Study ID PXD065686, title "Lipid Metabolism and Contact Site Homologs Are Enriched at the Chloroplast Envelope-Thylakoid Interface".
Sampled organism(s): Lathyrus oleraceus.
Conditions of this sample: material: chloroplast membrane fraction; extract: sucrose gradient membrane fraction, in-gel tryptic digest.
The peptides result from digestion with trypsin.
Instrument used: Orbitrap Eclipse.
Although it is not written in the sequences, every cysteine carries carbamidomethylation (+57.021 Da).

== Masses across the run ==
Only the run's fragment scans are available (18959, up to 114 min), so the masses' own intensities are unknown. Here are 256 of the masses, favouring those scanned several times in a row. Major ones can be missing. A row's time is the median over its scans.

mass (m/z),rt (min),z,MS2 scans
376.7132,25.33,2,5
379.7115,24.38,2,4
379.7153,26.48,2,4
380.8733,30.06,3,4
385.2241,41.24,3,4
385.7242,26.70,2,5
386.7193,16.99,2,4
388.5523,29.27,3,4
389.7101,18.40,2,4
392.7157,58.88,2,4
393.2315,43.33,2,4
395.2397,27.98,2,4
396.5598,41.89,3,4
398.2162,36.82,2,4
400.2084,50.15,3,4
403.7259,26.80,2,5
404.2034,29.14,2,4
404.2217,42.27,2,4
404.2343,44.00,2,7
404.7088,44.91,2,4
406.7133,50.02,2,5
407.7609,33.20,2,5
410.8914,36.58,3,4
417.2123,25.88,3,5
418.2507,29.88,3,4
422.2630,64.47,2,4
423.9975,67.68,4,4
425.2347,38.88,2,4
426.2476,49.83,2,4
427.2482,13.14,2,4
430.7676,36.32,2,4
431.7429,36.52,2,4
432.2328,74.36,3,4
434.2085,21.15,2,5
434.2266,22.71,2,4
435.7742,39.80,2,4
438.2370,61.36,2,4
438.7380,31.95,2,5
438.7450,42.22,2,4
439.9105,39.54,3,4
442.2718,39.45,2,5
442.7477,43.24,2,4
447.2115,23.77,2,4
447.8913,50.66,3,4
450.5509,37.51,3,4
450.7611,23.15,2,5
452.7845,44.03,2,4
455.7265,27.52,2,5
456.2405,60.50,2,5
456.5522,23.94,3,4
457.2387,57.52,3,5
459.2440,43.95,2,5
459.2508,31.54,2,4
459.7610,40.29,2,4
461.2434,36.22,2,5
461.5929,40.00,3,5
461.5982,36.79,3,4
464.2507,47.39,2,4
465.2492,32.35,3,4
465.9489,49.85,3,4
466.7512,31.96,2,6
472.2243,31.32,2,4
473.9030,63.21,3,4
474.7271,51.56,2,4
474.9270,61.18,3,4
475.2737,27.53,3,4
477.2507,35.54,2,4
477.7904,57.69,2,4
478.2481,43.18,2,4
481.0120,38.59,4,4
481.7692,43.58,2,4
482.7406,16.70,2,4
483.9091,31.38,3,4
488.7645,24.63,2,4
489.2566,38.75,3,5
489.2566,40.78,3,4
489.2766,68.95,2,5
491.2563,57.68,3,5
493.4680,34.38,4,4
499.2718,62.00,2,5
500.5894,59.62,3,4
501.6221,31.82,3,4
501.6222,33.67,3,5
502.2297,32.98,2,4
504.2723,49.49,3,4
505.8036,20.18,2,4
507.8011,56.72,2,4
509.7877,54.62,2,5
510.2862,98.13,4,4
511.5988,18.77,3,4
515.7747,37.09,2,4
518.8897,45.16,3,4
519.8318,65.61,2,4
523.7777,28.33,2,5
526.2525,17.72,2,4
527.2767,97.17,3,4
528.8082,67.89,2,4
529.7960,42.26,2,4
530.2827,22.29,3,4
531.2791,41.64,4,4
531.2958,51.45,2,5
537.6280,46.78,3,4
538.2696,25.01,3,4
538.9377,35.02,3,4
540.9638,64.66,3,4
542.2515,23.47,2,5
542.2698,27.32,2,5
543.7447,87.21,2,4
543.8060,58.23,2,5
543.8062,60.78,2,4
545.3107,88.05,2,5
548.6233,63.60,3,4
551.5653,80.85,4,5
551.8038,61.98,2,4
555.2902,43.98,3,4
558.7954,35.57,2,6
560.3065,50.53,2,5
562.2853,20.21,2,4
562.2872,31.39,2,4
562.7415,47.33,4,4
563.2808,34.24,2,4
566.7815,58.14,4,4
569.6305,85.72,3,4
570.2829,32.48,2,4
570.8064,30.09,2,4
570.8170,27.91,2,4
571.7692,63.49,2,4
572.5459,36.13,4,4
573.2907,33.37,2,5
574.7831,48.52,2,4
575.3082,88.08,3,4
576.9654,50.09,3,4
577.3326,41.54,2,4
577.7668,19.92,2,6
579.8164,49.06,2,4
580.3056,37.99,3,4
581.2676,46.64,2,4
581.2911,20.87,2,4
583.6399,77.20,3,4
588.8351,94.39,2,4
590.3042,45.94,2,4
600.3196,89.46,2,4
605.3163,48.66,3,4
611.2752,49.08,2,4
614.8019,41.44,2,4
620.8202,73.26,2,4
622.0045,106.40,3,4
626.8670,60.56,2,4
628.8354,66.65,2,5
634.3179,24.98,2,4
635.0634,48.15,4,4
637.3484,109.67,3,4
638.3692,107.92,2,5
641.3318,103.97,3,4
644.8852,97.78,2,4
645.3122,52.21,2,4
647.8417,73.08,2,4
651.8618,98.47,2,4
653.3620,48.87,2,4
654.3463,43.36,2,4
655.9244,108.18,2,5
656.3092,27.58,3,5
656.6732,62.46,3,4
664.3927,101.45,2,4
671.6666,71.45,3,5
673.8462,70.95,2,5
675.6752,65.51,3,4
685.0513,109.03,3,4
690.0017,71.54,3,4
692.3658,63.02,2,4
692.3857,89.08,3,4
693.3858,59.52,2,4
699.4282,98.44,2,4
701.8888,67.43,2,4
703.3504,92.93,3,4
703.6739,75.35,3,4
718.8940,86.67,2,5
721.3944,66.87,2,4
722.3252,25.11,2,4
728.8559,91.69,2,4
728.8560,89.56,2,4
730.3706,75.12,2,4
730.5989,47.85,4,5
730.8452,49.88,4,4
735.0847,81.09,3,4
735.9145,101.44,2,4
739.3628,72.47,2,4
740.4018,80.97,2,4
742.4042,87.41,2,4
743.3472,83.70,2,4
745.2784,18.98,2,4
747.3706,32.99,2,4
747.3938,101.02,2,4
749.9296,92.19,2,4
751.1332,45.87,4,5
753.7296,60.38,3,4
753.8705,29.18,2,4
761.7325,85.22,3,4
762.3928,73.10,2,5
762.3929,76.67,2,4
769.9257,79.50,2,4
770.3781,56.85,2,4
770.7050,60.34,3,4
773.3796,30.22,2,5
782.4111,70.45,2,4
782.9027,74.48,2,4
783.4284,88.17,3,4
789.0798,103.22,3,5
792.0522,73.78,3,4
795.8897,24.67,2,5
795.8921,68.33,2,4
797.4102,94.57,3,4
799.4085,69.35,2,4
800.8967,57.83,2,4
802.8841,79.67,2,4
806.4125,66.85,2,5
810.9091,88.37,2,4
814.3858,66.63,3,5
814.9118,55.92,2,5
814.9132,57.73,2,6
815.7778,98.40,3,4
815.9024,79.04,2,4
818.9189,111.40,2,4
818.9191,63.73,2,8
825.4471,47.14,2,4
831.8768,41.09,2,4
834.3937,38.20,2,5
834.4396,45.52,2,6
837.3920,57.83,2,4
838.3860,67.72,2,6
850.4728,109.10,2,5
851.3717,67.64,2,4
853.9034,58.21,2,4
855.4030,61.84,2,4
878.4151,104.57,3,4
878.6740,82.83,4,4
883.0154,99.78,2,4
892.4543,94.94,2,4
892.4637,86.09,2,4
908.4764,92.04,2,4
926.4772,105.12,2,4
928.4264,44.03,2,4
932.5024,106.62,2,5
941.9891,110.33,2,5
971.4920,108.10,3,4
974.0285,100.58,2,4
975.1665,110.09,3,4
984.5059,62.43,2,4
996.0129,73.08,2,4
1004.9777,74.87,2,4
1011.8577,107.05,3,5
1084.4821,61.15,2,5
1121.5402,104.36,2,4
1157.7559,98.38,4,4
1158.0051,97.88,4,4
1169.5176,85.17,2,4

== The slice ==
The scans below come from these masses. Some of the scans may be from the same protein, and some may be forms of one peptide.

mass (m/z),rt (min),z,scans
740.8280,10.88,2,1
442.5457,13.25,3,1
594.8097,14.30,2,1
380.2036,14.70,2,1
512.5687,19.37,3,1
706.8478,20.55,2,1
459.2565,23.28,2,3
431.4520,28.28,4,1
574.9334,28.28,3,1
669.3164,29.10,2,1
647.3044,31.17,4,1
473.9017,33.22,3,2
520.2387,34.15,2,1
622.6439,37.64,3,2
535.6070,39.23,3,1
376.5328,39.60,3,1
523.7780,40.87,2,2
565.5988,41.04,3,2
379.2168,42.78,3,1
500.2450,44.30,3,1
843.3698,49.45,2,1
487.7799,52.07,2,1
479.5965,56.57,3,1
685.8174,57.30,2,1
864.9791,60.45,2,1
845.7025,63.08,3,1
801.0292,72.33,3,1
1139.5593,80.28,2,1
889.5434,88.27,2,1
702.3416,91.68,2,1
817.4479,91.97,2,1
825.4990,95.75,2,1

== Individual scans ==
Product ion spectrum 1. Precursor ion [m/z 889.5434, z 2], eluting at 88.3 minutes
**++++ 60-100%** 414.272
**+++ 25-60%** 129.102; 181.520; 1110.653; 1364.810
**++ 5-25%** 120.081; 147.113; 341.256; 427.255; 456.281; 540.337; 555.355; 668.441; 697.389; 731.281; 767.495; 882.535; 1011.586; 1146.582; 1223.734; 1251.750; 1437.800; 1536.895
Labelled peaks:
  129.102 y1-18
  147.113 y1
  341.256 b3
  414.272 y4
  427.255 internal IVDV
  456.281 b4
  555.355 b5
  668.441 b6
  767.495 b7
  882.535 y8
  1011.586 y9
  1110.653 y10
  1223.734 y11
  1251.750 b11
  1364.810 b12
  1536.895 y14
Candidate: KIVDVLVEQNIIPGIK
Confidence: very high

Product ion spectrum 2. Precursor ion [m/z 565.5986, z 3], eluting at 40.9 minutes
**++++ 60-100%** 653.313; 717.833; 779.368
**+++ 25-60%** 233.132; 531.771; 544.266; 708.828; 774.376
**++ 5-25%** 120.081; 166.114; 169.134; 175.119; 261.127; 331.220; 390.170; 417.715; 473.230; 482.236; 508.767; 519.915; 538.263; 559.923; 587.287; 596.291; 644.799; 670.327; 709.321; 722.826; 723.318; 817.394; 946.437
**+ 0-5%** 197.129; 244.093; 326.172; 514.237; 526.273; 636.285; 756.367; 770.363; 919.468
Labelled peaks:
  120.081 Imm-F
  166.114 y2^2
  175.119 y1
  197.129 b2-64
  233.132 a2
  244.093 internal EN
  261.127 b2
  326.172 b3-64
  331.220 y2
  390.170 b3
  417.715 y7^2
  473.230 y8-18^2
  482.236 y8^2
  526.273 y4-17
  531.771 y9^2
  544.266 p-64^3
  559.923 p-17^3
  587.287 y10-18^2
  596.291 y10^2
  644.799 y11-17^2
  653.313 y11^2
  670.327 y6-17
  708.828 y12-18^2
  709.321 y12-17^2
  717.833 y12^2
  774.376 y13^2
  817.394 y7-17
  946.437 y8-17
Candidate: M[+15.9949]LENEVEFGSPDRR
Confidence: very high

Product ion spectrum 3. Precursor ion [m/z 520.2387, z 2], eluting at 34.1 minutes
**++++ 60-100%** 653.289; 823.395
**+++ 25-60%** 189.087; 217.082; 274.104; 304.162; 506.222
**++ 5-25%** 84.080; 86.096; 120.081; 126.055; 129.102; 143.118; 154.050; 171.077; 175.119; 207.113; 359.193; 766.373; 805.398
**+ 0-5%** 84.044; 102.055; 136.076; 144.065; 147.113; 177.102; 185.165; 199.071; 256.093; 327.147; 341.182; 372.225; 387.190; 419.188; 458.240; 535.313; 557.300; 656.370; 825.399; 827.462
Labelled peaks:
  84.044 Imm-E-18
  86.096 Imm-L/I
  102.055 Imm-E
  120.081 Imm-F
  175.119 y1
  189.087 a2
  199.071 b2-18
  217.082 b2
  256.093 b3-18
  274.104 b3
  304.162 y2
  327.147 y5^2
  359.193 a4
  387.190 b4
  419.188 y3
  506.222 y4
  653.289 y5
  766.373 y6
  823.395 y7
Candidate: SEGLFSDER
Confidence: very high

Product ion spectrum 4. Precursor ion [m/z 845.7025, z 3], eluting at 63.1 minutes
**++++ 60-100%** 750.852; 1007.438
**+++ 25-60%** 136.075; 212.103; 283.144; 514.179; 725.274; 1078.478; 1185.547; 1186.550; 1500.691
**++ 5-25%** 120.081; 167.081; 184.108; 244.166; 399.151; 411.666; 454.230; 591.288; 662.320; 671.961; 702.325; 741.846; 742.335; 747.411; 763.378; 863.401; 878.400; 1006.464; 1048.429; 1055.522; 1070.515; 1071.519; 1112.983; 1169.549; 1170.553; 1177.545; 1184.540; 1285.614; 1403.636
Labelled peaks:
  120.081 Imm-F
  136.075 Imm-Y
  184.108 internal PN-28
  212.103 internal PN
  283.144 a2
  399.151 internal PADD
  454.230 y4
  514.179 internal PADDD
  591.288 y5
  662.320 y6
  702.325 y13^2
  741.846 y14-18^2
  742.335 y14-17^2
  750.852 y14^2
  763.378 y7
  878.400 y8
  1007.438 y9
  1078.478 y10
  1112.983 y21^2
  1177.545 y11
  1403.636 y13
  1500.691 y14
Candidate: FYPNPADDDPPEVAEDTAHGYSK
Confidence: very high

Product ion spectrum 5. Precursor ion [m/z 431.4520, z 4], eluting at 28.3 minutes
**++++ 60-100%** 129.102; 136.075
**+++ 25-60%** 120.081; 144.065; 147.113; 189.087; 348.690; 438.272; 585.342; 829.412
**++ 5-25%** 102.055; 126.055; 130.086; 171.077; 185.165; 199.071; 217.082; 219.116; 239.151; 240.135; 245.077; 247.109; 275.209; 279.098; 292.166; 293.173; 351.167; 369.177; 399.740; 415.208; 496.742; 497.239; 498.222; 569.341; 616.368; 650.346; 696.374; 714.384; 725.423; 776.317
Labelled peaks:
  102.055 Imm-E
  120.081 Imm-F
  129.102 y1-18
  130.086 y1-17
  136.075 Imm-Y
  147.113 y1
  189.087 a2
  199.071 b2-18
  217.082 b2
  245.077 internal DE
  275.209 y2
  279.098 internal YD
  292.166 internal YK
  293.173 y4^2
  348.690 y5-18^2
  415.208 y6^2
  438.272 y3
  496.742 y7^2
  585.342 y4
  696.374 y5-18
  714.384 y5
  829.412 y6
Candidate: DTQKEEYDEFYKK
Confidence: very high

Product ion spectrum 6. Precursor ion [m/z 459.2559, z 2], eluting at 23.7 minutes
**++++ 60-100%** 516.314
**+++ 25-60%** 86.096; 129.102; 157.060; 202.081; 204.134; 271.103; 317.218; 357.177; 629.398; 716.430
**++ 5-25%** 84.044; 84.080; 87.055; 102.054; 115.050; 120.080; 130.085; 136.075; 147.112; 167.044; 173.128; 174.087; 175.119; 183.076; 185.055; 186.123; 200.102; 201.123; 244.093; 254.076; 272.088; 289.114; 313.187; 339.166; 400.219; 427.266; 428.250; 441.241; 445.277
Labelled peaks:
  84.044 Imm-Q-17
  84.080 Imm-K-17
  86.096 Imm-L/I
  87.055 Imm-N
  129.102 y1-18
  130.085 y1-17
  147.112 y1
  173.128 internal SL-28
  174.087 a2
  185.055 b2-17
  186.123 y2-18
  200.102 internal AQ
  201.123 internal SL
  202.081 b2
  204.134 y2
  271.103 b3-18
  272.088 b3-17
  289.114 b3
  313.187 internal LAQ
  317.218 y3
  400.219 internal SLAQ
  427.266 y4-18
  428.250 y4-17
  445.277 y4
  516.314 y5
  629.398 y6
  716.430 y7
Candidate: SNSLAQLGK
Confidence: very high

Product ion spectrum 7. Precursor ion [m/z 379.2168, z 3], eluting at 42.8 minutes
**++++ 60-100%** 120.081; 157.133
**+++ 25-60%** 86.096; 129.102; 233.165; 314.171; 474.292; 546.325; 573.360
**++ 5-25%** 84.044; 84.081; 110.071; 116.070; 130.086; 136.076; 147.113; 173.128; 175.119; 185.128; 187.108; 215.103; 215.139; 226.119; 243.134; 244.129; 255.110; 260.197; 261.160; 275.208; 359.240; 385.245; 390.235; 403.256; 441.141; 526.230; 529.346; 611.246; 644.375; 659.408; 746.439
Labelled peaks:
  84.044 Imm-E-18
  84.081 Imm-K-17
  86.096 Imm-L/I
  120.081 Imm-F
  129.102 y1-18
  130.086 y1-17
  147.113 y1
  187.108 y3-17^2
  233.165 a2
  261.160 b2
  275.208 y2
  390.235 y3
  546.325 y5
  659.408 y6
  746.439 y7
Candidate: FLESLGVDKK
Confidence: very high

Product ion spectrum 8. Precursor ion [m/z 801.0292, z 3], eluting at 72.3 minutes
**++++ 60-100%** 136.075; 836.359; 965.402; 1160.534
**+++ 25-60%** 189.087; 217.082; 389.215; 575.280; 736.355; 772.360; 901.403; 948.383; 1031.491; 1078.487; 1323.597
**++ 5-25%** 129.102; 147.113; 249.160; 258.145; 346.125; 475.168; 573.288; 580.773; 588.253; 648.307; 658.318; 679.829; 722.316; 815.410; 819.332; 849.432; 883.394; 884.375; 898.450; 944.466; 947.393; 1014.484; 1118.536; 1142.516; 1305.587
Labelled peaks:
  129.102 y1-18
  136.075 Imm-Y
  147.113 y1
  189.087 a2
  217.082 b2
  258.145 y2-17
  346.125 b3
  389.215 y3
  475.168 b4
  575.280 y5
  580.773 b10^2
  588.253 b5
  658.318 y6-64
  722.316 y6
  772.360 y7-64
  819.332 y7-17
  836.359 y7
  898.450 b8-18
  901.403 y8-64
  947.393 y8-18
  948.383 y8-17
  965.402 y8
  1014.484 y9-64
  1031.491 b9
  1078.487 y9
  1142.516 b10-18
  1160.534 b10
  1305.587 b11-18
  1323.597 b11
Candidate: SEEELKSLDEYIENM[+15.9949]GENQK
Confidence: very high

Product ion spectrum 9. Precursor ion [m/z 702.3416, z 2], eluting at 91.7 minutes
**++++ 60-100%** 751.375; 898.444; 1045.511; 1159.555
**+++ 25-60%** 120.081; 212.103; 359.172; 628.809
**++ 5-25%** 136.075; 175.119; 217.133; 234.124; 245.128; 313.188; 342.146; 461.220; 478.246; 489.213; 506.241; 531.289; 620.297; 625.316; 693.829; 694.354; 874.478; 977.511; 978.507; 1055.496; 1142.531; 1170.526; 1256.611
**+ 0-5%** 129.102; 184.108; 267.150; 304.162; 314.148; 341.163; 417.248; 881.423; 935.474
Labelled peaks:
  120.081 Imm-F
  136.075 Imm-Y
  175.119 y1
  184.108 internal PN-28
  212.103 internal PN
  217.133 a2
  245.128 b2
  304.162 y2
  341.163 b3-18
  342.146 b3-17
  359.172 b3
  417.248 y3
  478.246 a4
  489.213 b4-17
  506.241 b4
  531.289 y4
  620.297 y10-17^2
  628.809 y10^2
  693.829 p-17^2
  694.354 y5
  751.375 y6
  881.423 y7-17
  898.444 y7
  1045.511 y8
  1142.531 y9-17
  1159.555 y9
  1256.611 y10
Candidate: FPNFFGYNLER
Confidence: very high

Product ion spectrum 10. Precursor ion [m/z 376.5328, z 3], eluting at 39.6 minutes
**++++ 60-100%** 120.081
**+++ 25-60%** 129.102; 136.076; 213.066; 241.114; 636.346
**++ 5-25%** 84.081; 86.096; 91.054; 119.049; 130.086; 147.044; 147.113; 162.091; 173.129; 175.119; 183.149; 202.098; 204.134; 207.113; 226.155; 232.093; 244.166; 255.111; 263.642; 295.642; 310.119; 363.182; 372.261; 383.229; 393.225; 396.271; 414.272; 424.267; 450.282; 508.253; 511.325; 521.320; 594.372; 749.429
Labelled peaks:
  84.081 Imm-K-17
  86.096 Imm-L/I
  120.081 Imm-F
  129.102 y1-18
  130.086 y1-17
  147.113 y1
  207.113 a2
  232.093 internal SGS
  450.282 y3
  521.320 y4
  636.346 y5
  749.429 y6
Candidate: FSGSLDAFRK
Confidence: very high

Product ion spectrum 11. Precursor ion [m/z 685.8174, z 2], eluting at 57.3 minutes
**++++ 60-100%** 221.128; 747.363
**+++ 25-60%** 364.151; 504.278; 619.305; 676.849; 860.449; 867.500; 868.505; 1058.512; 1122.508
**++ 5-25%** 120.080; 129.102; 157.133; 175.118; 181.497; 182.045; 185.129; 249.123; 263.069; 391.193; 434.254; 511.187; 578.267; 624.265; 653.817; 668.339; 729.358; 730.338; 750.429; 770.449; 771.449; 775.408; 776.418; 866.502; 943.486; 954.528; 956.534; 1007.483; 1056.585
Labelled peaks:
  120.080 Imm-F
  175.118 y1
  221.128 a2
  249.123 b2
  263.069 internal DM[+15.9949]
  364.151 b3
  391.193 y3
  504.278 y4
  511.187 b4
  619.305 y5
  624.265 b5
  653.817 p-64^2
  729.358 y6-18
  730.338 y6-17
  747.363 y6
  860.449 y7
  943.486 y8-64
  1007.483 y8
  1058.512 y9-64
  1122.508 y9
Candidate: TFDM[+15.9949]IQDLSER
Confidence: very high

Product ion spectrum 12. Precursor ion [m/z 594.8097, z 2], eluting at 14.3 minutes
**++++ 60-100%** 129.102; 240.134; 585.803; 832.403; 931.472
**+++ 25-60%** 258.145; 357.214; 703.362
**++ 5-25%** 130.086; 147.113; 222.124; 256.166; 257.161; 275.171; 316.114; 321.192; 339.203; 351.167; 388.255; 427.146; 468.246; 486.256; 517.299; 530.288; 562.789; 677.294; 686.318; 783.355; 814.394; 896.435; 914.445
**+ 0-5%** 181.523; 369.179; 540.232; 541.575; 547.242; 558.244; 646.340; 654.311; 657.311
Labelled peaks:
  129.102 y1-18
  130.086 y1-17
  147.113 y1
  240.134 b2-18
  257.161 y2-18
  258.145 b2
  275.171 y2
  316.114 internal EGE
  339.203 b3-18
  357.214 b3
  388.255 y3
  468.246 b4-18
  486.256 b4
  517.299 y4
  530.288 y9^2
  585.803 p-18^2
  646.340 y5
  654.311 b6-18
  703.362 y6
  783.355 b7-18
  814.394 y7-18
  832.403 y7
  896.435 b8-18
  914.445 b8
  931.472 y8
Candidate: EKVEGEELQK
Confidence: very high

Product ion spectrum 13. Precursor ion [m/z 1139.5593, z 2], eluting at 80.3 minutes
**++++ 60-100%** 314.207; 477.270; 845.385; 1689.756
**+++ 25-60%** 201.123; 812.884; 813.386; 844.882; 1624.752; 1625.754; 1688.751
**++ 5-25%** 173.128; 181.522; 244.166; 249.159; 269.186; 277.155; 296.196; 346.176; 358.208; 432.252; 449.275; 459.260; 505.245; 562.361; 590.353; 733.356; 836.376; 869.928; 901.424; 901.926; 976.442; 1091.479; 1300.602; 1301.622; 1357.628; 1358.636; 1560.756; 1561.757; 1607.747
Labelled peaks:
  173.128 a2
  201.123 b2
  244.166 y2
  249.159 internal LY-28
  277.155 internal LY
  296.196 b3-18
  314.207 b3
  358.208 y3
  449.275 a4
  459.260 b4-18
  477.270 b4
  505.245 y4
  562.361 a5
  590.353 b5
  733.356 y6
  812.884 y15-64^2
  813.386 y15-64^2 M+1
  836.376 y15-17^2
  844.882 y15^2
  901.424 y16^2
  976.442 y8
  1357.628 y12
  1624.752 y15-64
  1688.751 y15
Candidate: SILYIPSM[+15.9949]GPLNNEEVM[+15.9949]NPK
Confidence: very high

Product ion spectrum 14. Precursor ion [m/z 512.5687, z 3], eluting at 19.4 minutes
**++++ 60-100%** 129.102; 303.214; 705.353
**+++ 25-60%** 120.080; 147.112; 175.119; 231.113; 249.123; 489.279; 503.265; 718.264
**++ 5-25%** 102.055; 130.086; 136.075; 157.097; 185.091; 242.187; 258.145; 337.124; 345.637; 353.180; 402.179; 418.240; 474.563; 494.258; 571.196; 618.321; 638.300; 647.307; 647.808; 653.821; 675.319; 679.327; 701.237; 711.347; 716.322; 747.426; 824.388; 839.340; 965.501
Labelled peaks:
  102.055 Imm-E
  120.080 Imm-F
  175.119 y1
  303.214 y2
  353.180 y6^2
  418.240 y3
  489.279 y4
  571.196 b5
  618.321 y5
  653.821 y11^2
  701.237 b6-17
  705.353 y6
  718.264 b6
  965.501 y8
Candidate: NDGHM[+15.9949]FLSEADKR
Confidence: very high

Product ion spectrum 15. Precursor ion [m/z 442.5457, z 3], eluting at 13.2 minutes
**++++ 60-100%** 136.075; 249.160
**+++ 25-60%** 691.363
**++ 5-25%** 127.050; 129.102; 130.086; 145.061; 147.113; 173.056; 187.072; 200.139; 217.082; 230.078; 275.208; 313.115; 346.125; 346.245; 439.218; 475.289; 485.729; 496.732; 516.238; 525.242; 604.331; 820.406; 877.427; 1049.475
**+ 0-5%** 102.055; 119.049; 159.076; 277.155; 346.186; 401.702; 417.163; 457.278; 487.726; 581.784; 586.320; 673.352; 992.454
Labelled peaks:
  102.055 Imm-E
  129.102 y1-18
  130.086 y1-17
  136.075 Imm-Y
  145.061 internal GD-28
  147.113 y1
  159.076 internal GE-28
  173.056 internal GD
  187.072 internal GE
  200.139 internal AK
  217.082 internal ES
  230.078 internal GDG
  249.160 a2
  275.208 y2
  277.155 b2
  346.125 internal ESE
  346.186 y6^2
  346.245 y3
  401.702 y7-18^2
  417.163 internal SEEA
  439.218 y8^2
  457.278 y4-18
  475.289 y4
  487.726 y9-18^2
  496.732 y9^2
  516.238 y10-18^2
  525.242 y10^2
  581.784 y11^2
  586.320 y5-18
  604.331 y5
  673.352 y6-18
  691.363 y6
  820.406 y7
  877.427 y8
  992.454 y9
  1049.475 y10
Candidate: YIGDGESEEAKK
Confidence: very high

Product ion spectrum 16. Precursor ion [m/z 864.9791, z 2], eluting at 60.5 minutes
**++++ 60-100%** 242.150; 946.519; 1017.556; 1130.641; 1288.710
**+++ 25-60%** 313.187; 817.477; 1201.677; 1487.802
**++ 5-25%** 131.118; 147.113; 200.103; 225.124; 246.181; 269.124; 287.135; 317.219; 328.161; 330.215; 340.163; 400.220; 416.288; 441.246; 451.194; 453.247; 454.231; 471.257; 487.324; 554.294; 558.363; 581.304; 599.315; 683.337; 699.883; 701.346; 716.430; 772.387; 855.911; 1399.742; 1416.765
Labelled peaks:
  147.113 y1
  200.103 internal QA
  225.124 b2-17
  242.150 b2
  246.181 y2
  269.124 internal AQS-18
  287.135 internal AQS
  313.187 b3
  317.219 y3
  328.161 internal QAQ
  400.220 internal QSAL
  416.288 y4
  441.246 b4
  487.324 y5
  558.363 y6
  581.304 b6-18
  599.315 b6
  699.883 y15-18^2
  716.430 y8
  817.477 y9
  946.519 y10
  1017.556 y11
  1130.641 y12
  1201.677 y13
  1288.710 y14
  1399.742 y15-17
  1416.765 y15
  1487.802 y16
Candidate: LQAQSALAETGTAAVAVK
Confidence: very high

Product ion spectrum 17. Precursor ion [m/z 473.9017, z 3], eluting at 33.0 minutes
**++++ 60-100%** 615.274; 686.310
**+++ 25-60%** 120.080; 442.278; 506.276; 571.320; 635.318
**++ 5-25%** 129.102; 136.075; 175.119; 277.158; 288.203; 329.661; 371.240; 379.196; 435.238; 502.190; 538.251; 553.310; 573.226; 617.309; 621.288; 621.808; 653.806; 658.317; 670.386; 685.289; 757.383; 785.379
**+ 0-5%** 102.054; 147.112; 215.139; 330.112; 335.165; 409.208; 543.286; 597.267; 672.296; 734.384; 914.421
Labelled peaks:
  102.054 Imm-E
  175.119 y1
  288.203 y2
  371.240 y3-64
  435.238 y3
  442.278 y4-64
  502.190 internal DRDD
  506.276 y4
  571.320 y5-64
  597.267 b5-18
  615.274 b5
  617.309 y5-18
  621.808 y11-64^2
  635.318 y5
  653.806 y11^2
  658.317 a6
  670.386 y6-64
  686.310 b6
  734.384 y6
  757.383 a7
  785.379 b7
  914.421 b8
Candidate: IDRDDAVEAM[+15.9949]LR
Confidence: very high

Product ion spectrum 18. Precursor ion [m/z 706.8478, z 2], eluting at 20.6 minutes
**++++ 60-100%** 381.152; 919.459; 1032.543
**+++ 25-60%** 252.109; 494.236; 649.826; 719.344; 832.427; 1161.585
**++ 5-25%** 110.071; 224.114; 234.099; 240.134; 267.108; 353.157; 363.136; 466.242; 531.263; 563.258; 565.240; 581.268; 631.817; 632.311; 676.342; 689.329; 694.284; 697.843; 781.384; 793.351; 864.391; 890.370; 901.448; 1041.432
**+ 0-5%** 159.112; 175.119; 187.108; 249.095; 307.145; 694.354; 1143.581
Labelled peaks:
  110.071 Imm-H
  175.119 y1
  224.114 a3
  234.099 b3-18
  252.109 b3
  267.108 internal HE
  353.157 a4
  381.152 b4
  466.242 a5
  494.236 b5
  531.263 y6
  563.258 b6-18
  581.268 b6
  632.311 y7
  649.826 y13^2
  676.342 b7-18
  694.354 b7
  697.843 p-18^2
  719.344 y8
  781.384 b8
  832.427 y9
  901.448 y10-18
  919.459 y10
  1032.543 y11
  1143.581 y12-18
  1161.585 y12
Candidate: GGHELSLSTGNAGGR
Confidence: very high

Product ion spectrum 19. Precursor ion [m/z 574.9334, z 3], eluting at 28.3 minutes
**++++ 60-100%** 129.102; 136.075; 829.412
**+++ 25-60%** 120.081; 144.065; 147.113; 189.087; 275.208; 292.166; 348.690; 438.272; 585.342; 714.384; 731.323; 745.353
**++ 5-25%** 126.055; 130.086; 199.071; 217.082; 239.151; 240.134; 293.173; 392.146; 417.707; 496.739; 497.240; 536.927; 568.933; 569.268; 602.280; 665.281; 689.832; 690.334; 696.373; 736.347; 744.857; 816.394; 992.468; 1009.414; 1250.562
Same neutral mass as scan 5, at another charge and at about the same time. Recurring here: that scan's y1, y2, y3, y4, y4^2, y5, y6 and y7^2.
Labelled peaks:
  120.081 Imm-F
  129.102 y1-18
  130.086 y1-17
  136.075 Imm-Y
  147.113 y1
  189.087 a2
  199.071 b2-18
  217.082 b2
  275.208 y2
  292.166 internal YK
  293.173 y4^2
  348.690 y5-18^2
  392.146 internal DEF
  438.272 y3
  496.739 y7^2
  497.240 y7^2 M+1
  568.933 p-18^3
  569.268 p-18^3 M+1
  585.342 y4
  602.280 b5
  689.832 y10^2
  690.334 y10^2 M+1
  696.373 y5-18
  714.384 y5
  731.323 b6
  744.857 y11-18^2
  745.353 y11-17^2
  829.412 y6
  992.468 y7
  1009.414 b8
  1250.562 y9
Candidate: DTQKEEYDEFYKK
Confidence: very high

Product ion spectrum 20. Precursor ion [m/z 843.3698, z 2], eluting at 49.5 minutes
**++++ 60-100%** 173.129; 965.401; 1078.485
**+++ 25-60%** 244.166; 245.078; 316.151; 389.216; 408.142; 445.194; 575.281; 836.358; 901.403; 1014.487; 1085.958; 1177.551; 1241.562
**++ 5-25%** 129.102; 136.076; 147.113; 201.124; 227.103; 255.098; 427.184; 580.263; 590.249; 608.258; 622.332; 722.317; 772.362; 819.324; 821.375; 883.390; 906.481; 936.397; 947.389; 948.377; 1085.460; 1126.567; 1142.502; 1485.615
Relative to scan 8, this peptide measures about 715.34 Da lighter. Shared peaks include scan 8's y1, y3, y5, y6, y7, y8 and y9. Moved by the same mass: that scan's b9 to 316.151 (b3 here), b10 to 445.194 (b4 here), b11 to 608.258 (b5 here).
Labelled peaks:
  129.102 y1-18
  136.076 Imm-Y
  147.113 y1
  173.129 a2
  201.124 b2
  245.078 internal DE
  316.151 b3
  389.216 y3
  408.142 internal DEY
  427.184 b4-18
  445.194 b4
  575.281 y5
  580.263 a5
  590.249 b5-18
  608.258 b5
  722.317 y6
  772.362 y7-64
  836.358 y7
  901.403 y8-64
  948.377 y8-17
  965.401 y8
  1014.487 y9-64
  1078.485 y9
  1177.551 y10-64
  1485.615 y12
Candidate: SLDEYIENM[+15.9949]GENQK
Confidence: very high

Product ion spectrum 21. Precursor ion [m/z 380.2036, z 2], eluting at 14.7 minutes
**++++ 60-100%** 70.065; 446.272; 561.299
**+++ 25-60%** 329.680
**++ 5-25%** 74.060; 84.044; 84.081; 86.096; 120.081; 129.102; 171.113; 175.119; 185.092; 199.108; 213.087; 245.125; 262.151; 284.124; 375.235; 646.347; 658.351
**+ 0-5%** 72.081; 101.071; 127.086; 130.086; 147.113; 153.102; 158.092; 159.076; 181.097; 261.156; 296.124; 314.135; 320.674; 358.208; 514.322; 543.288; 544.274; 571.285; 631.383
Labelled peaks:
  70.065 Imm-P
  74.060 a1
  86.096 Imm-L/I
  158.092 y1-17
  171.113 a2
  175.119 y1
  181.097 b2-18
  185.092 internal PD-28
  199.108 b2
  213.087 internal PD
  245.125 y2-17
  262.151 y2
  284.124 internal PDA
  296.124 b3-18
  314.135 b3
  320.674 y6-18^2
  329.680 y6^2
  358.208 y3-17
  375.235 y3
  446.272 y4
  543.288 y5-18
  544.274 y5-17
  561.299 y5
  658.351 y6
Candidate: TPDALSR
Confidence: very high

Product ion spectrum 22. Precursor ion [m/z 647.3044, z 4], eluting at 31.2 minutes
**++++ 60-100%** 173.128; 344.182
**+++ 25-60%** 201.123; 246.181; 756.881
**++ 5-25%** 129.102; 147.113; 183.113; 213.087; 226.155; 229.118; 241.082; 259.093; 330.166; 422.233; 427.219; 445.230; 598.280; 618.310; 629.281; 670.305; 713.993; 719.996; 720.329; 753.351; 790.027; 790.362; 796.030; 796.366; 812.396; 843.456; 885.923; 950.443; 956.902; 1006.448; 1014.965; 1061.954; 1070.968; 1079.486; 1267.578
Labelled peaks:
  129.102 y1-18
  147.113 y1
  173.128 a2
  183.113 b2-18
  201.123 b2
  226.155 internal PK
  229.118 internal VE
  241.082 internal EE-18
  246.181 y2
  259.093 internal EE
  330.166 b3
  344.182 y3-17
  422.233 y8^2
  598.280 internal PKAEGD
  618.310 y6
  670.305 internal PKEGEE
  719.996 y19^3
  720.329 y19^3 M+1
  756.881 y14^2
  796.030 y21^3
  796.366 y21^3 M+1
  812.396 y15-18^2
  843.456 y8
  885.923 y16^2
  950.443 y17^2
  1006.448 y18-17^2
  1014.965 y18^2
  1070.968 y19-17^2
  1079.486 y19^2
Candidate: TVEVEEEEEPKEGEEPKAEGDVK
Confidence: very high

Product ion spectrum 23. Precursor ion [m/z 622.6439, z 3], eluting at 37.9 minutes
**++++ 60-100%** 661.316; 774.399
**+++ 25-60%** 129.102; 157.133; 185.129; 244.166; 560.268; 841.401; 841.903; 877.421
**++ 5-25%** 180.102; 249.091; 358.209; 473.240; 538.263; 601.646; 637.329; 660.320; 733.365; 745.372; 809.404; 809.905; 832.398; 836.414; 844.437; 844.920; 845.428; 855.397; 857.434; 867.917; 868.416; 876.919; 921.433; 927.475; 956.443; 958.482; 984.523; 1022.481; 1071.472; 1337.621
Labelled peaks:
  129.102 y1-18
  157.133 a2
  185.129 b2
  244.166 y2
  249.091 internal TM[+15.9949]
  358.209 y3
  473.240 y4
  560.268 y5
  661.316 y6
  733.365 y13^2
  745.372 b7
  774.399 y7
  809.404 y15-64^2
  809.905 y15-64^2 M+1
  832.398 y15-18^2
  841.401 y15^2
  841.903 y15^2 M+1
  844.437 b8
  844.920 y16-64^2
  857.434 y8-64
  867.917 y16-18^2
  868.416 y16-17^2
  876.919 y16^2
  921.433 y8
  927.475 b9-18
  958.482 y9-64
  1022.481 y9
  1337.621 y12
Candidate: IATDKSEVTM[+15.9949]LTSDNPK
Confidence: very high

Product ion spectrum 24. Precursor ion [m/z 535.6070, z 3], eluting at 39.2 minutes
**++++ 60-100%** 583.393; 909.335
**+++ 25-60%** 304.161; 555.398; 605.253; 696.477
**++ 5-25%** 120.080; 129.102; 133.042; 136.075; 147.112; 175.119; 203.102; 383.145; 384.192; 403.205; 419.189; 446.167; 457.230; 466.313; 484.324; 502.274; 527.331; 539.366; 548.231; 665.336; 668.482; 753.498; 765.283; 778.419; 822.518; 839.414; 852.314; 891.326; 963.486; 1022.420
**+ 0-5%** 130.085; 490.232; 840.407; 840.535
Labelled peaks:
  133.042 Imm-C(cam)
  175.119 y1
  304.161 y2
  383.145 y6^2
  419.189 y3
  446.167 y8-18^2
  466.313 b4-18
  484.324 b4
  548.231 y4
  555.398 a5
  583.393 b5
  605.253 y5
  668.482 a6
  696.477 b6
  753.498 b7
  765.283 y6
  822.518 b8-18
  840.535 b8
  852.314 y7
  891.326 y8-18
  909.335 y8
  1022.420 y9
Candidate: RIITVIGSCGEDER
Confidence: very high

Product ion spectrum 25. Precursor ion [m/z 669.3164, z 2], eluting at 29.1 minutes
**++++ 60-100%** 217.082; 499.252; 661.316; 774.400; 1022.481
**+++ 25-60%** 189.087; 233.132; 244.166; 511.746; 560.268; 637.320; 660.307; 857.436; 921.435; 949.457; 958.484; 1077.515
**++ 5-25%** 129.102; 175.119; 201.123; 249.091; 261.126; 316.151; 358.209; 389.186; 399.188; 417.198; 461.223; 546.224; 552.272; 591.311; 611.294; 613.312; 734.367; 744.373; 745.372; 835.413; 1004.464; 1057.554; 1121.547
Compared with scan 23, this peptide measures about 528.29 Da lighter. Recurring here: that scan's y2, y3, y5, y6, y7, y8 and y9. Moved by the same mass: that scan's b7 to 217.082 (b2 here), b8 to 316.151 (b3 here).
Labelled peaks:
  129.102 y1-18
  189.087 a2
  201.123 internal VT
  217.082 b2
  233.132 internal M[+15.9949]L-28
  244.166 y2
  249.091 internal TM[+15.9949]
  261.126 internal M[+15.9949]L
  316.151 b3
  358.209 y3
  399.188 b4-18
  417.198 b4
  461.223 y8^2
  511.746 y9^2
  546.224 b5-18
  552.272 y10-18^2
  560.268 y5
  637.320 p-64^2
  660.307 p-18^2
  661.316 y6
  774.400 y7
  857.436 y8-64
  921.435 y8
  958.484 y9-64
  1004.464 y9-18
  1022.481 y9
  1057.554 y10-64
  1121.547 y10
Candidate: SEVTM[+15.9949]LTSDNPK
Confidence: very high

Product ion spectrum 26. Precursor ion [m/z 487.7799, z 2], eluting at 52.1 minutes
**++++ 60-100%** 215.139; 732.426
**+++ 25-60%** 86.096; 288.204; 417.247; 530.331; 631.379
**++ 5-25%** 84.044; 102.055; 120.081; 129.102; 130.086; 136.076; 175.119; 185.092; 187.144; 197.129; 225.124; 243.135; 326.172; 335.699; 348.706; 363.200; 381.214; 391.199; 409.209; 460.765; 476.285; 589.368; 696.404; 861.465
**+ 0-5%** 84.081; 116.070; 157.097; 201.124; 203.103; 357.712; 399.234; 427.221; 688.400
Labelled peaks:
  84.044 Imm-E-18
  86.096 Imm-L/I
  102.055 a1
  175.119 y1
  185.092 internal TT-18
  203.103 internal TT
  215.139 a2
  225.124 b2-18
  243.135 b2
  288.204 y2
  326.172 b3-18
  357.712 y6-18^2
  399.234 y3-18
  417.247 y3
  427.221 b4-18
  530.331 y4
  631.379 y5
  732.426 y6
Candidate: ELTTLEIR
Confidence: very high

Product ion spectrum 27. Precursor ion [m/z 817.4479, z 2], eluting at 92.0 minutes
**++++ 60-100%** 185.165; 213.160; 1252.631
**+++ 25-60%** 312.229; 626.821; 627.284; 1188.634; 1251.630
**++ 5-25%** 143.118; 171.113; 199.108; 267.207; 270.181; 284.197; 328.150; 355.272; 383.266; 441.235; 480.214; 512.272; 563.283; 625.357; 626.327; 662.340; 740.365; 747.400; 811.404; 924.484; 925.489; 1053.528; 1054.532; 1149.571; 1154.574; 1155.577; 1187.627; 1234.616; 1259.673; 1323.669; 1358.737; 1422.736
Labelled peaks:
  143.118 internal VA-28
  171.113 internal VA
  185.165 a2
  199.108 internal PT
  213.160 b2
  270.181 internal VVA
  312.229 b3
  328.150 internal PTE
  355.272 a4
  383.266 b4
  441.235 internal PTEL
  480.214 y4
  512.272 internal PTELA
  563.283 y5-64
  625.357 internal PTELAI
  627.284 y5
  740.365 y6
  747.400 y7-64
  811.404 y7
  924.484 y8
  1053.528 y9
  1154.574 y10
  1187.627 y11-64
  1234.616 y11-17
  1251.630 y11
Candidate: LVVAPTELAIFM[+15.9949]EGK
Confidence: very high

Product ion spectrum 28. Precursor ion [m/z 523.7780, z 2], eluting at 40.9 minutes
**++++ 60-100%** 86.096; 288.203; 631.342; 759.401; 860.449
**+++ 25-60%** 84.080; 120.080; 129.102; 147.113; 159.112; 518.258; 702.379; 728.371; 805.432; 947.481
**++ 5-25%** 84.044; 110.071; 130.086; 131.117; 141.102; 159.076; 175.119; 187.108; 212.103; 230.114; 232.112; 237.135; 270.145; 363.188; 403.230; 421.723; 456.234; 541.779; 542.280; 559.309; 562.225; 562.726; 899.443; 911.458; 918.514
Labelled peaks:
  86.096 Imm-L/I
  159.076 internal TG
  159.112 a2
  175.119 y1
  187.108 b2
  212.103 internal TGA-18
  230.114 internal TGA
  270.145 b3-18
  288.203 y2
  403.230 y3
  421.723 y8-18^2
  518.258 y4
  631.342 y5
  702.379 y6
  759.401 y7
  860.449 y8
  947.481 y9
Candidate: VSTGALDDIR
Confidence: very high

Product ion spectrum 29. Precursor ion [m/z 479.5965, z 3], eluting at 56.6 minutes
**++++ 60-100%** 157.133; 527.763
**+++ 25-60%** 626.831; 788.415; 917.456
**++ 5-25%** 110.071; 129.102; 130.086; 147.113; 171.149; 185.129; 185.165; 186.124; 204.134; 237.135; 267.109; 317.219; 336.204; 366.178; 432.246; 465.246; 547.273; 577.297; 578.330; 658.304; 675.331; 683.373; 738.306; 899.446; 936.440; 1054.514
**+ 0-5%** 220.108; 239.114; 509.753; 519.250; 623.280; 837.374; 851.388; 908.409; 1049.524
Labelled peaks:
  110.071 Imm-H
  129.102 y1-18
  130.086 y1-17
  147.113 y1
  157.133 a2
  185.129 b2
  186.124 y2-18
  204.134 y2
  237.135 internal VH
  239.114 internal HE-28
  267.109 internal HE
  317.219 y3
  336.204 internal VVH
  366.178 internal VHE
  432.246 y4
  465.246 internal VVHE
  519.250 y9-17^2
  527.763 y9^2
  547.273 y5
  577.297 y10^2
  626.831 y11^2
  658.304 y6-17
  675.331 y6
  683.373 y12^2
  788.415 y7
  899.446 y8-18
  917.456 y8
  1054.514 y9
Candidate: ALVVHELQDDLGK
Confidence: very high

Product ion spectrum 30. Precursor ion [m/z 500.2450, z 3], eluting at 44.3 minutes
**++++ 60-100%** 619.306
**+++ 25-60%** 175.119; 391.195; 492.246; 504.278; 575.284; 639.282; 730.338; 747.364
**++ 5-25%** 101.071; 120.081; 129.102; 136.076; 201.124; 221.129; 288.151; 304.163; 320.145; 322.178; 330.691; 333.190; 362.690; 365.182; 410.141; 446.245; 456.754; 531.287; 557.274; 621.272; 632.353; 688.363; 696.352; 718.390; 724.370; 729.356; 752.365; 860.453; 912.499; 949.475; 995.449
Against scan 11, this peptide measures about 128.09 Da heavier. Shared peaks include that scan's y1, y3, y4, y5, y6 and y7. Moved by the same mass: scan 11's b3 to 492.246 (b4 here), b4 to 639.282 (b5 here), b5 to 752.365 (b6 here).
Labelled peaks:
  101.071 Imm-Q
  120.081 Imm-F
  175.119 y1
  201.124 internal LS
  304.163 y2
  320.145 b5^2
  365.182 y6-18^2
  391.195 y3
  410.141 internal FDM[+15.9949]
  492.246 b4
  504.278 y4
  575.284 b5-64
  619.306 y5
  621.272 b5-18
  639.282 b5
  688.363 b6-64
  724.370 a6
  729.356 y6-18
  730.338 y6-17
  747.364 y6
  752.365 b6
  860.453 y7
  995.449 b8
Candidate: KTFDM[+15.9949]IQDLSER
Confidence: very high

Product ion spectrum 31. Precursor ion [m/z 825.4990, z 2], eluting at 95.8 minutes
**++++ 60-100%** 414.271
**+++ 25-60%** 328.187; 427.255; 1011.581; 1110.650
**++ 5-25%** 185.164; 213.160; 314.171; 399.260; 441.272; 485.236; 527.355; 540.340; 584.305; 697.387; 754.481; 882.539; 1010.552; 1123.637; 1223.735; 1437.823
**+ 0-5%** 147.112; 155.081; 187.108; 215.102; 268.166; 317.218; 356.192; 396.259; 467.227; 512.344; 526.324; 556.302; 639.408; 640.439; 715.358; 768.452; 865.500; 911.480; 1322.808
Compared with scan 1, the neutral mass is about 128.09 Da lighter. Recurring here: that scan's y1, y4, y8, y9, y10 and y11. Moved by the same mass: scan 1's b4 to 328.187 (b3 here), b5 to 427.255 (b4 here), b6 to 540.340 (b5 here), b7 to 639.408 (b6 here), b11 to 1123.637 (b10 here).
Labelled peaks:
  147.112 y1
  155.081 internal PG
  185.164 a2
  187.108 internal VD-28
  213.160 b2
  215.102 internal VD
  268.166 internal IPG
  314.171 internal VDV
  317.218 y3
  328.187 b3
  356.192 internal QNI
  396.259 y4-18
  399.260 a4
  414.271 y4
  427.255 b4
  441.272 internal VLVE
  485.236 internal EQNI
  512.344 a5
  527.355 y5
  540.340 b5
  639.408 b6
  640.439 y6
  754.481 y7
  768.452 b7
  882.539 y8
  1010.552 b9
  1011.581 y9
  1110.650 y10
  1123.637 b10
  1223.735 y11
  1322.808 y12
  1437.823 y13
Candidate: IVDVLVEQNIIPGIK
Confidence: very high

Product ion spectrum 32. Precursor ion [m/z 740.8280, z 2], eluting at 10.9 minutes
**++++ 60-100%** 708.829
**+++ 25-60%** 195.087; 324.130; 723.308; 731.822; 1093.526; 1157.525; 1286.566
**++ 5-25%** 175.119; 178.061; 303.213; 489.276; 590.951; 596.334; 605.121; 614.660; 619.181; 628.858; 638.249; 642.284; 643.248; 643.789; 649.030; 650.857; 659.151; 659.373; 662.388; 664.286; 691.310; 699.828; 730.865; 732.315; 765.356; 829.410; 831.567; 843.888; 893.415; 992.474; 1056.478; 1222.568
Labelled peaks:
  175.119 y1
  195.087 b2
  303.213 y2
  324.130 b3
  489.276 y4
  643.789 y10^2
  708.829 p-64^2
  731.822 p-18^2
  732.315 p-17^2
  765.356 y6
  893.415 y7
  992.474 y8-64
  1056.478 y8
  1093.526 y9-64
  1157.525 y9
  1222.568 y10-64
  1286.566 y10
Candidate: GHETYQM[+15.9949]EGEKR
Confidence: very high

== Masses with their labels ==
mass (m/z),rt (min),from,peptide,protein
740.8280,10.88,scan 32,GHETYQM[+15.9949]EGEKR,"UDP-N-acetylmuramoyl-L-alanyl-D-glutamate--2,6-diaminopimelate ligase MurE homolog, chloroplastic (A0A9D4ZSV2)"
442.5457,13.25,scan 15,YIGDGESEEAKK,"Fructose-bisphosphate aldolase 2, chloroplastic (Q01517)"
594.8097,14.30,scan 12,EKVEGEELQK,ATP-dependent zinc metalloprotease FTSH 7 (A0A9D5BFK3)
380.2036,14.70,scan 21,TPDALSR,"UDP-N-acetylmuramoyl-L-alanyl-D-glutamate--2,6-diaminopimelate ligase MurE homolog, chloroplastic (A0A9D4ZSV2)"
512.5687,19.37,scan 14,NDGHM[+15.9949]FLSEADKR,"UDP-N-acetylmuramoyl-L-alanyl-D-glutamate--2,6-diaminopimelate ligase MurE homolog, chloroplastic (A0A9D4ZSV2)"
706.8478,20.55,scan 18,GGHELSLSTGNAGGR,SODCP
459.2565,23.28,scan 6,SNSLAQLGK,"Fructose-bisphosphate aldolase 2, chloroplastic (Q01517)"
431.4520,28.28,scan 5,DTQKEEYDEFYKK,Histidine kinase/HSP90-like ATPase domain-containing protein (A0A9D4YFN9)
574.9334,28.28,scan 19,DTQKEEYDEFYKK,Histidine kinase/HSP90-like ATPase domain-containing protein (A0A9D4YFN9)
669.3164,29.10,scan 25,SEVTM[+15.9949]LTSDNPK,"UDP-N-acetylmuramoyl-L-alanyl-D-glutamate--2,6-diaminopimelate ligase MurE homolog, chloroplastic (A0A9D4ZSV2)"
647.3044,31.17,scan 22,TVEVEEEEEPKEGEEPKAEGDVK,Histidine kinase/HSP90-like ATPase domain-containing protein (A0A9D4YFN9)
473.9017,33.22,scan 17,IDRDDAVEAM[+15.9949]LR,NADP-dependent oxidoreductase domain-containing protein (A0A9D4X0A7)
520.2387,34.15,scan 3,SEGLFSDER,Uncharacterized protein (A0A9D4YN09)
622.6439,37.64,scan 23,IATDKSEVTM[+15.9949]LTSDNPK,"UDP-N-acetylmuramoyl-L-alanyl-D-glutamate--2,6-diaminopimelate ligase MurE homolog, chloroplastic (A0A9D4ZSV2)"
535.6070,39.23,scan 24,RIITVIGSCGEDER,"UDP-N-acetylmuramoyl-L-alanyl-D-glutamate--2,6-diaminopimelate ligase MurE homolog, chloroplastic (A0A9D4ZSV2)"
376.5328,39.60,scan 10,FSGSLDAFRK,Mitochondrial carnitine/acylcarnitine carrier-like protein (A0A9D4XIK2)
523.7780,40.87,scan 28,VSTGALDDIR,ATP-dependent zinc metalloprotease FTSH 7 (A0A9D5BFK3)
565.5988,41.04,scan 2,M[+15.9949]LENEVEFGSPDRR,ATP-dependent zinc metalloprotease FTSH 7 (A0A9D5BFK3)
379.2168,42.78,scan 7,FLESLGVDKK,Transcription termination factor mterf5 (A0A9D5BMZ1)
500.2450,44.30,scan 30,KTFDM[+15.9949]IQDLSER,Histidine kinase/HSP90-like ATPase domain-containing protein (A0A9D4YFN9)
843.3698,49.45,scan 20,SLDEYIENM[+15.9949]GENQK,Histidine kinase/HSP90-like ATPase domain-containing protein (A0A9D4YFN9)
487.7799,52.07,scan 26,ELTTLEIR,Transcription termination factor mterf5 (A0A9D5BMZ1)
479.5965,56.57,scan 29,ALVVHELQDDLGK,SODCP
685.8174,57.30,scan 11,TFDM[+15.9949]IQDLSER,Histidine kinase/HSP90-like ATPase domain-containing protein (A0A9D4YFN9)
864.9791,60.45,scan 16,LQAQSALAETGTAAVAVK,Mitochondrial carnitine/acylcarnitine carrier-like protein (A0A9D4XIK2)
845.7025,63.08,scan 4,FYPNPADDDPPEVAEDTAHGYSK,"UDP-N-acetylmuramoyl-L-alanyl-D-glutamate--2,6-diaminopimelate ligase MurE homolog, chloroplastic (A0A9D4ZSV2)"
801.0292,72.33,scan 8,SEEELKSLDEYIENM[+15.9949]GENQK,Histidine kinase/HSP90-like ATPase domain-containing protein (A0A9D4YFN9)
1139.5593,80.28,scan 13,SILYIPSM[+15.9949]GPLNNEEVM[+15.9949]NPK,Histidine kinase/HSP90-like ATPase domain-containing protein (A0A9D4YFN9)
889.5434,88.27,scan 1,KIVDVLVEQNIIPGIK,"Fructose-bisphosphate aldolase 2, chloroplastic (Q01517)"
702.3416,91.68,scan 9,FPNFFGYNLER,Transcription termination factor mterf5 (A0A9D5BMZ1)
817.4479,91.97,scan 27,LVVAPTELAIFM[+15.9949]EGK,ATP-dependent zinc metalloprotease FTSH 7 (A0A9D5BFK3)
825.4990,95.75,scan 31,IVDVLVEQNIIPGIK,"Fructose-bisphosphate aldolase 2, chloroplastic (Q01517)"

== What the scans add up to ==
- Scans 1, 6, 15 and 31: 4 peptides of Fructose-bisphosphate aldolase 2, chloroplastic (Q01517). These scans cover residues 83-98 and 321-341 of its 349 residues.
- Scans 2, 12, 27 and 28: 4 peptides of ATP-dependent zinc metalloprotease FTSH 7 (KIW84_011674, A0A9D5BFK3). These scans cover residues 262-275, 665-674, 763-772 and 776-790 of its 801 residues.
- Scans 4, 14, 21, 23, 24, 25 and 32: 7 peptides of UDP-N-acetylmuramoyl-L-alanyl-D-glutamate--2,6-diaminopimelate ligase MurE homolog, chloroplastic (KIW84_070875, A0A9D4ZSV2). These scans cover residues 54-76, 276-288, 583-589, 601-614, 623-639 and 708-719 of its 756 residues.
- Scans 5, 8, 11, 13, 19, 20, 22 and 30: 7 peptides of Histidine kinase/HSP90-like ATPase domain-containing protein (KIW84_022757, A0A9D4YFN9). These scans cover residues 302-324, 353-365, 389-408, 471-482 and 524-543 of its 795 residues.
- Scans 7, 9 and 26: 3 peptides of Transcription termination factor mterf5 (KIW84_014400, A0A9D5BMZ1). These scans cover residues 135-142, 288-297 and 442-452 of its 495 residues.
- Scans 10 and 16: 2 peptides of Mitochondrial carnitine/acylcarnitine carrier-like protein (KIW84_043524, A0A9D4XIK2). These scans cover residues 132-149 and 248-257 of its 297 residues.
- Scans 18 and 29: 2 peptides of Superoxide dismutase [Cu-Zn], chloroplastic (SODCP, P11964). These scans cover residues 164-191 of its 202 residues.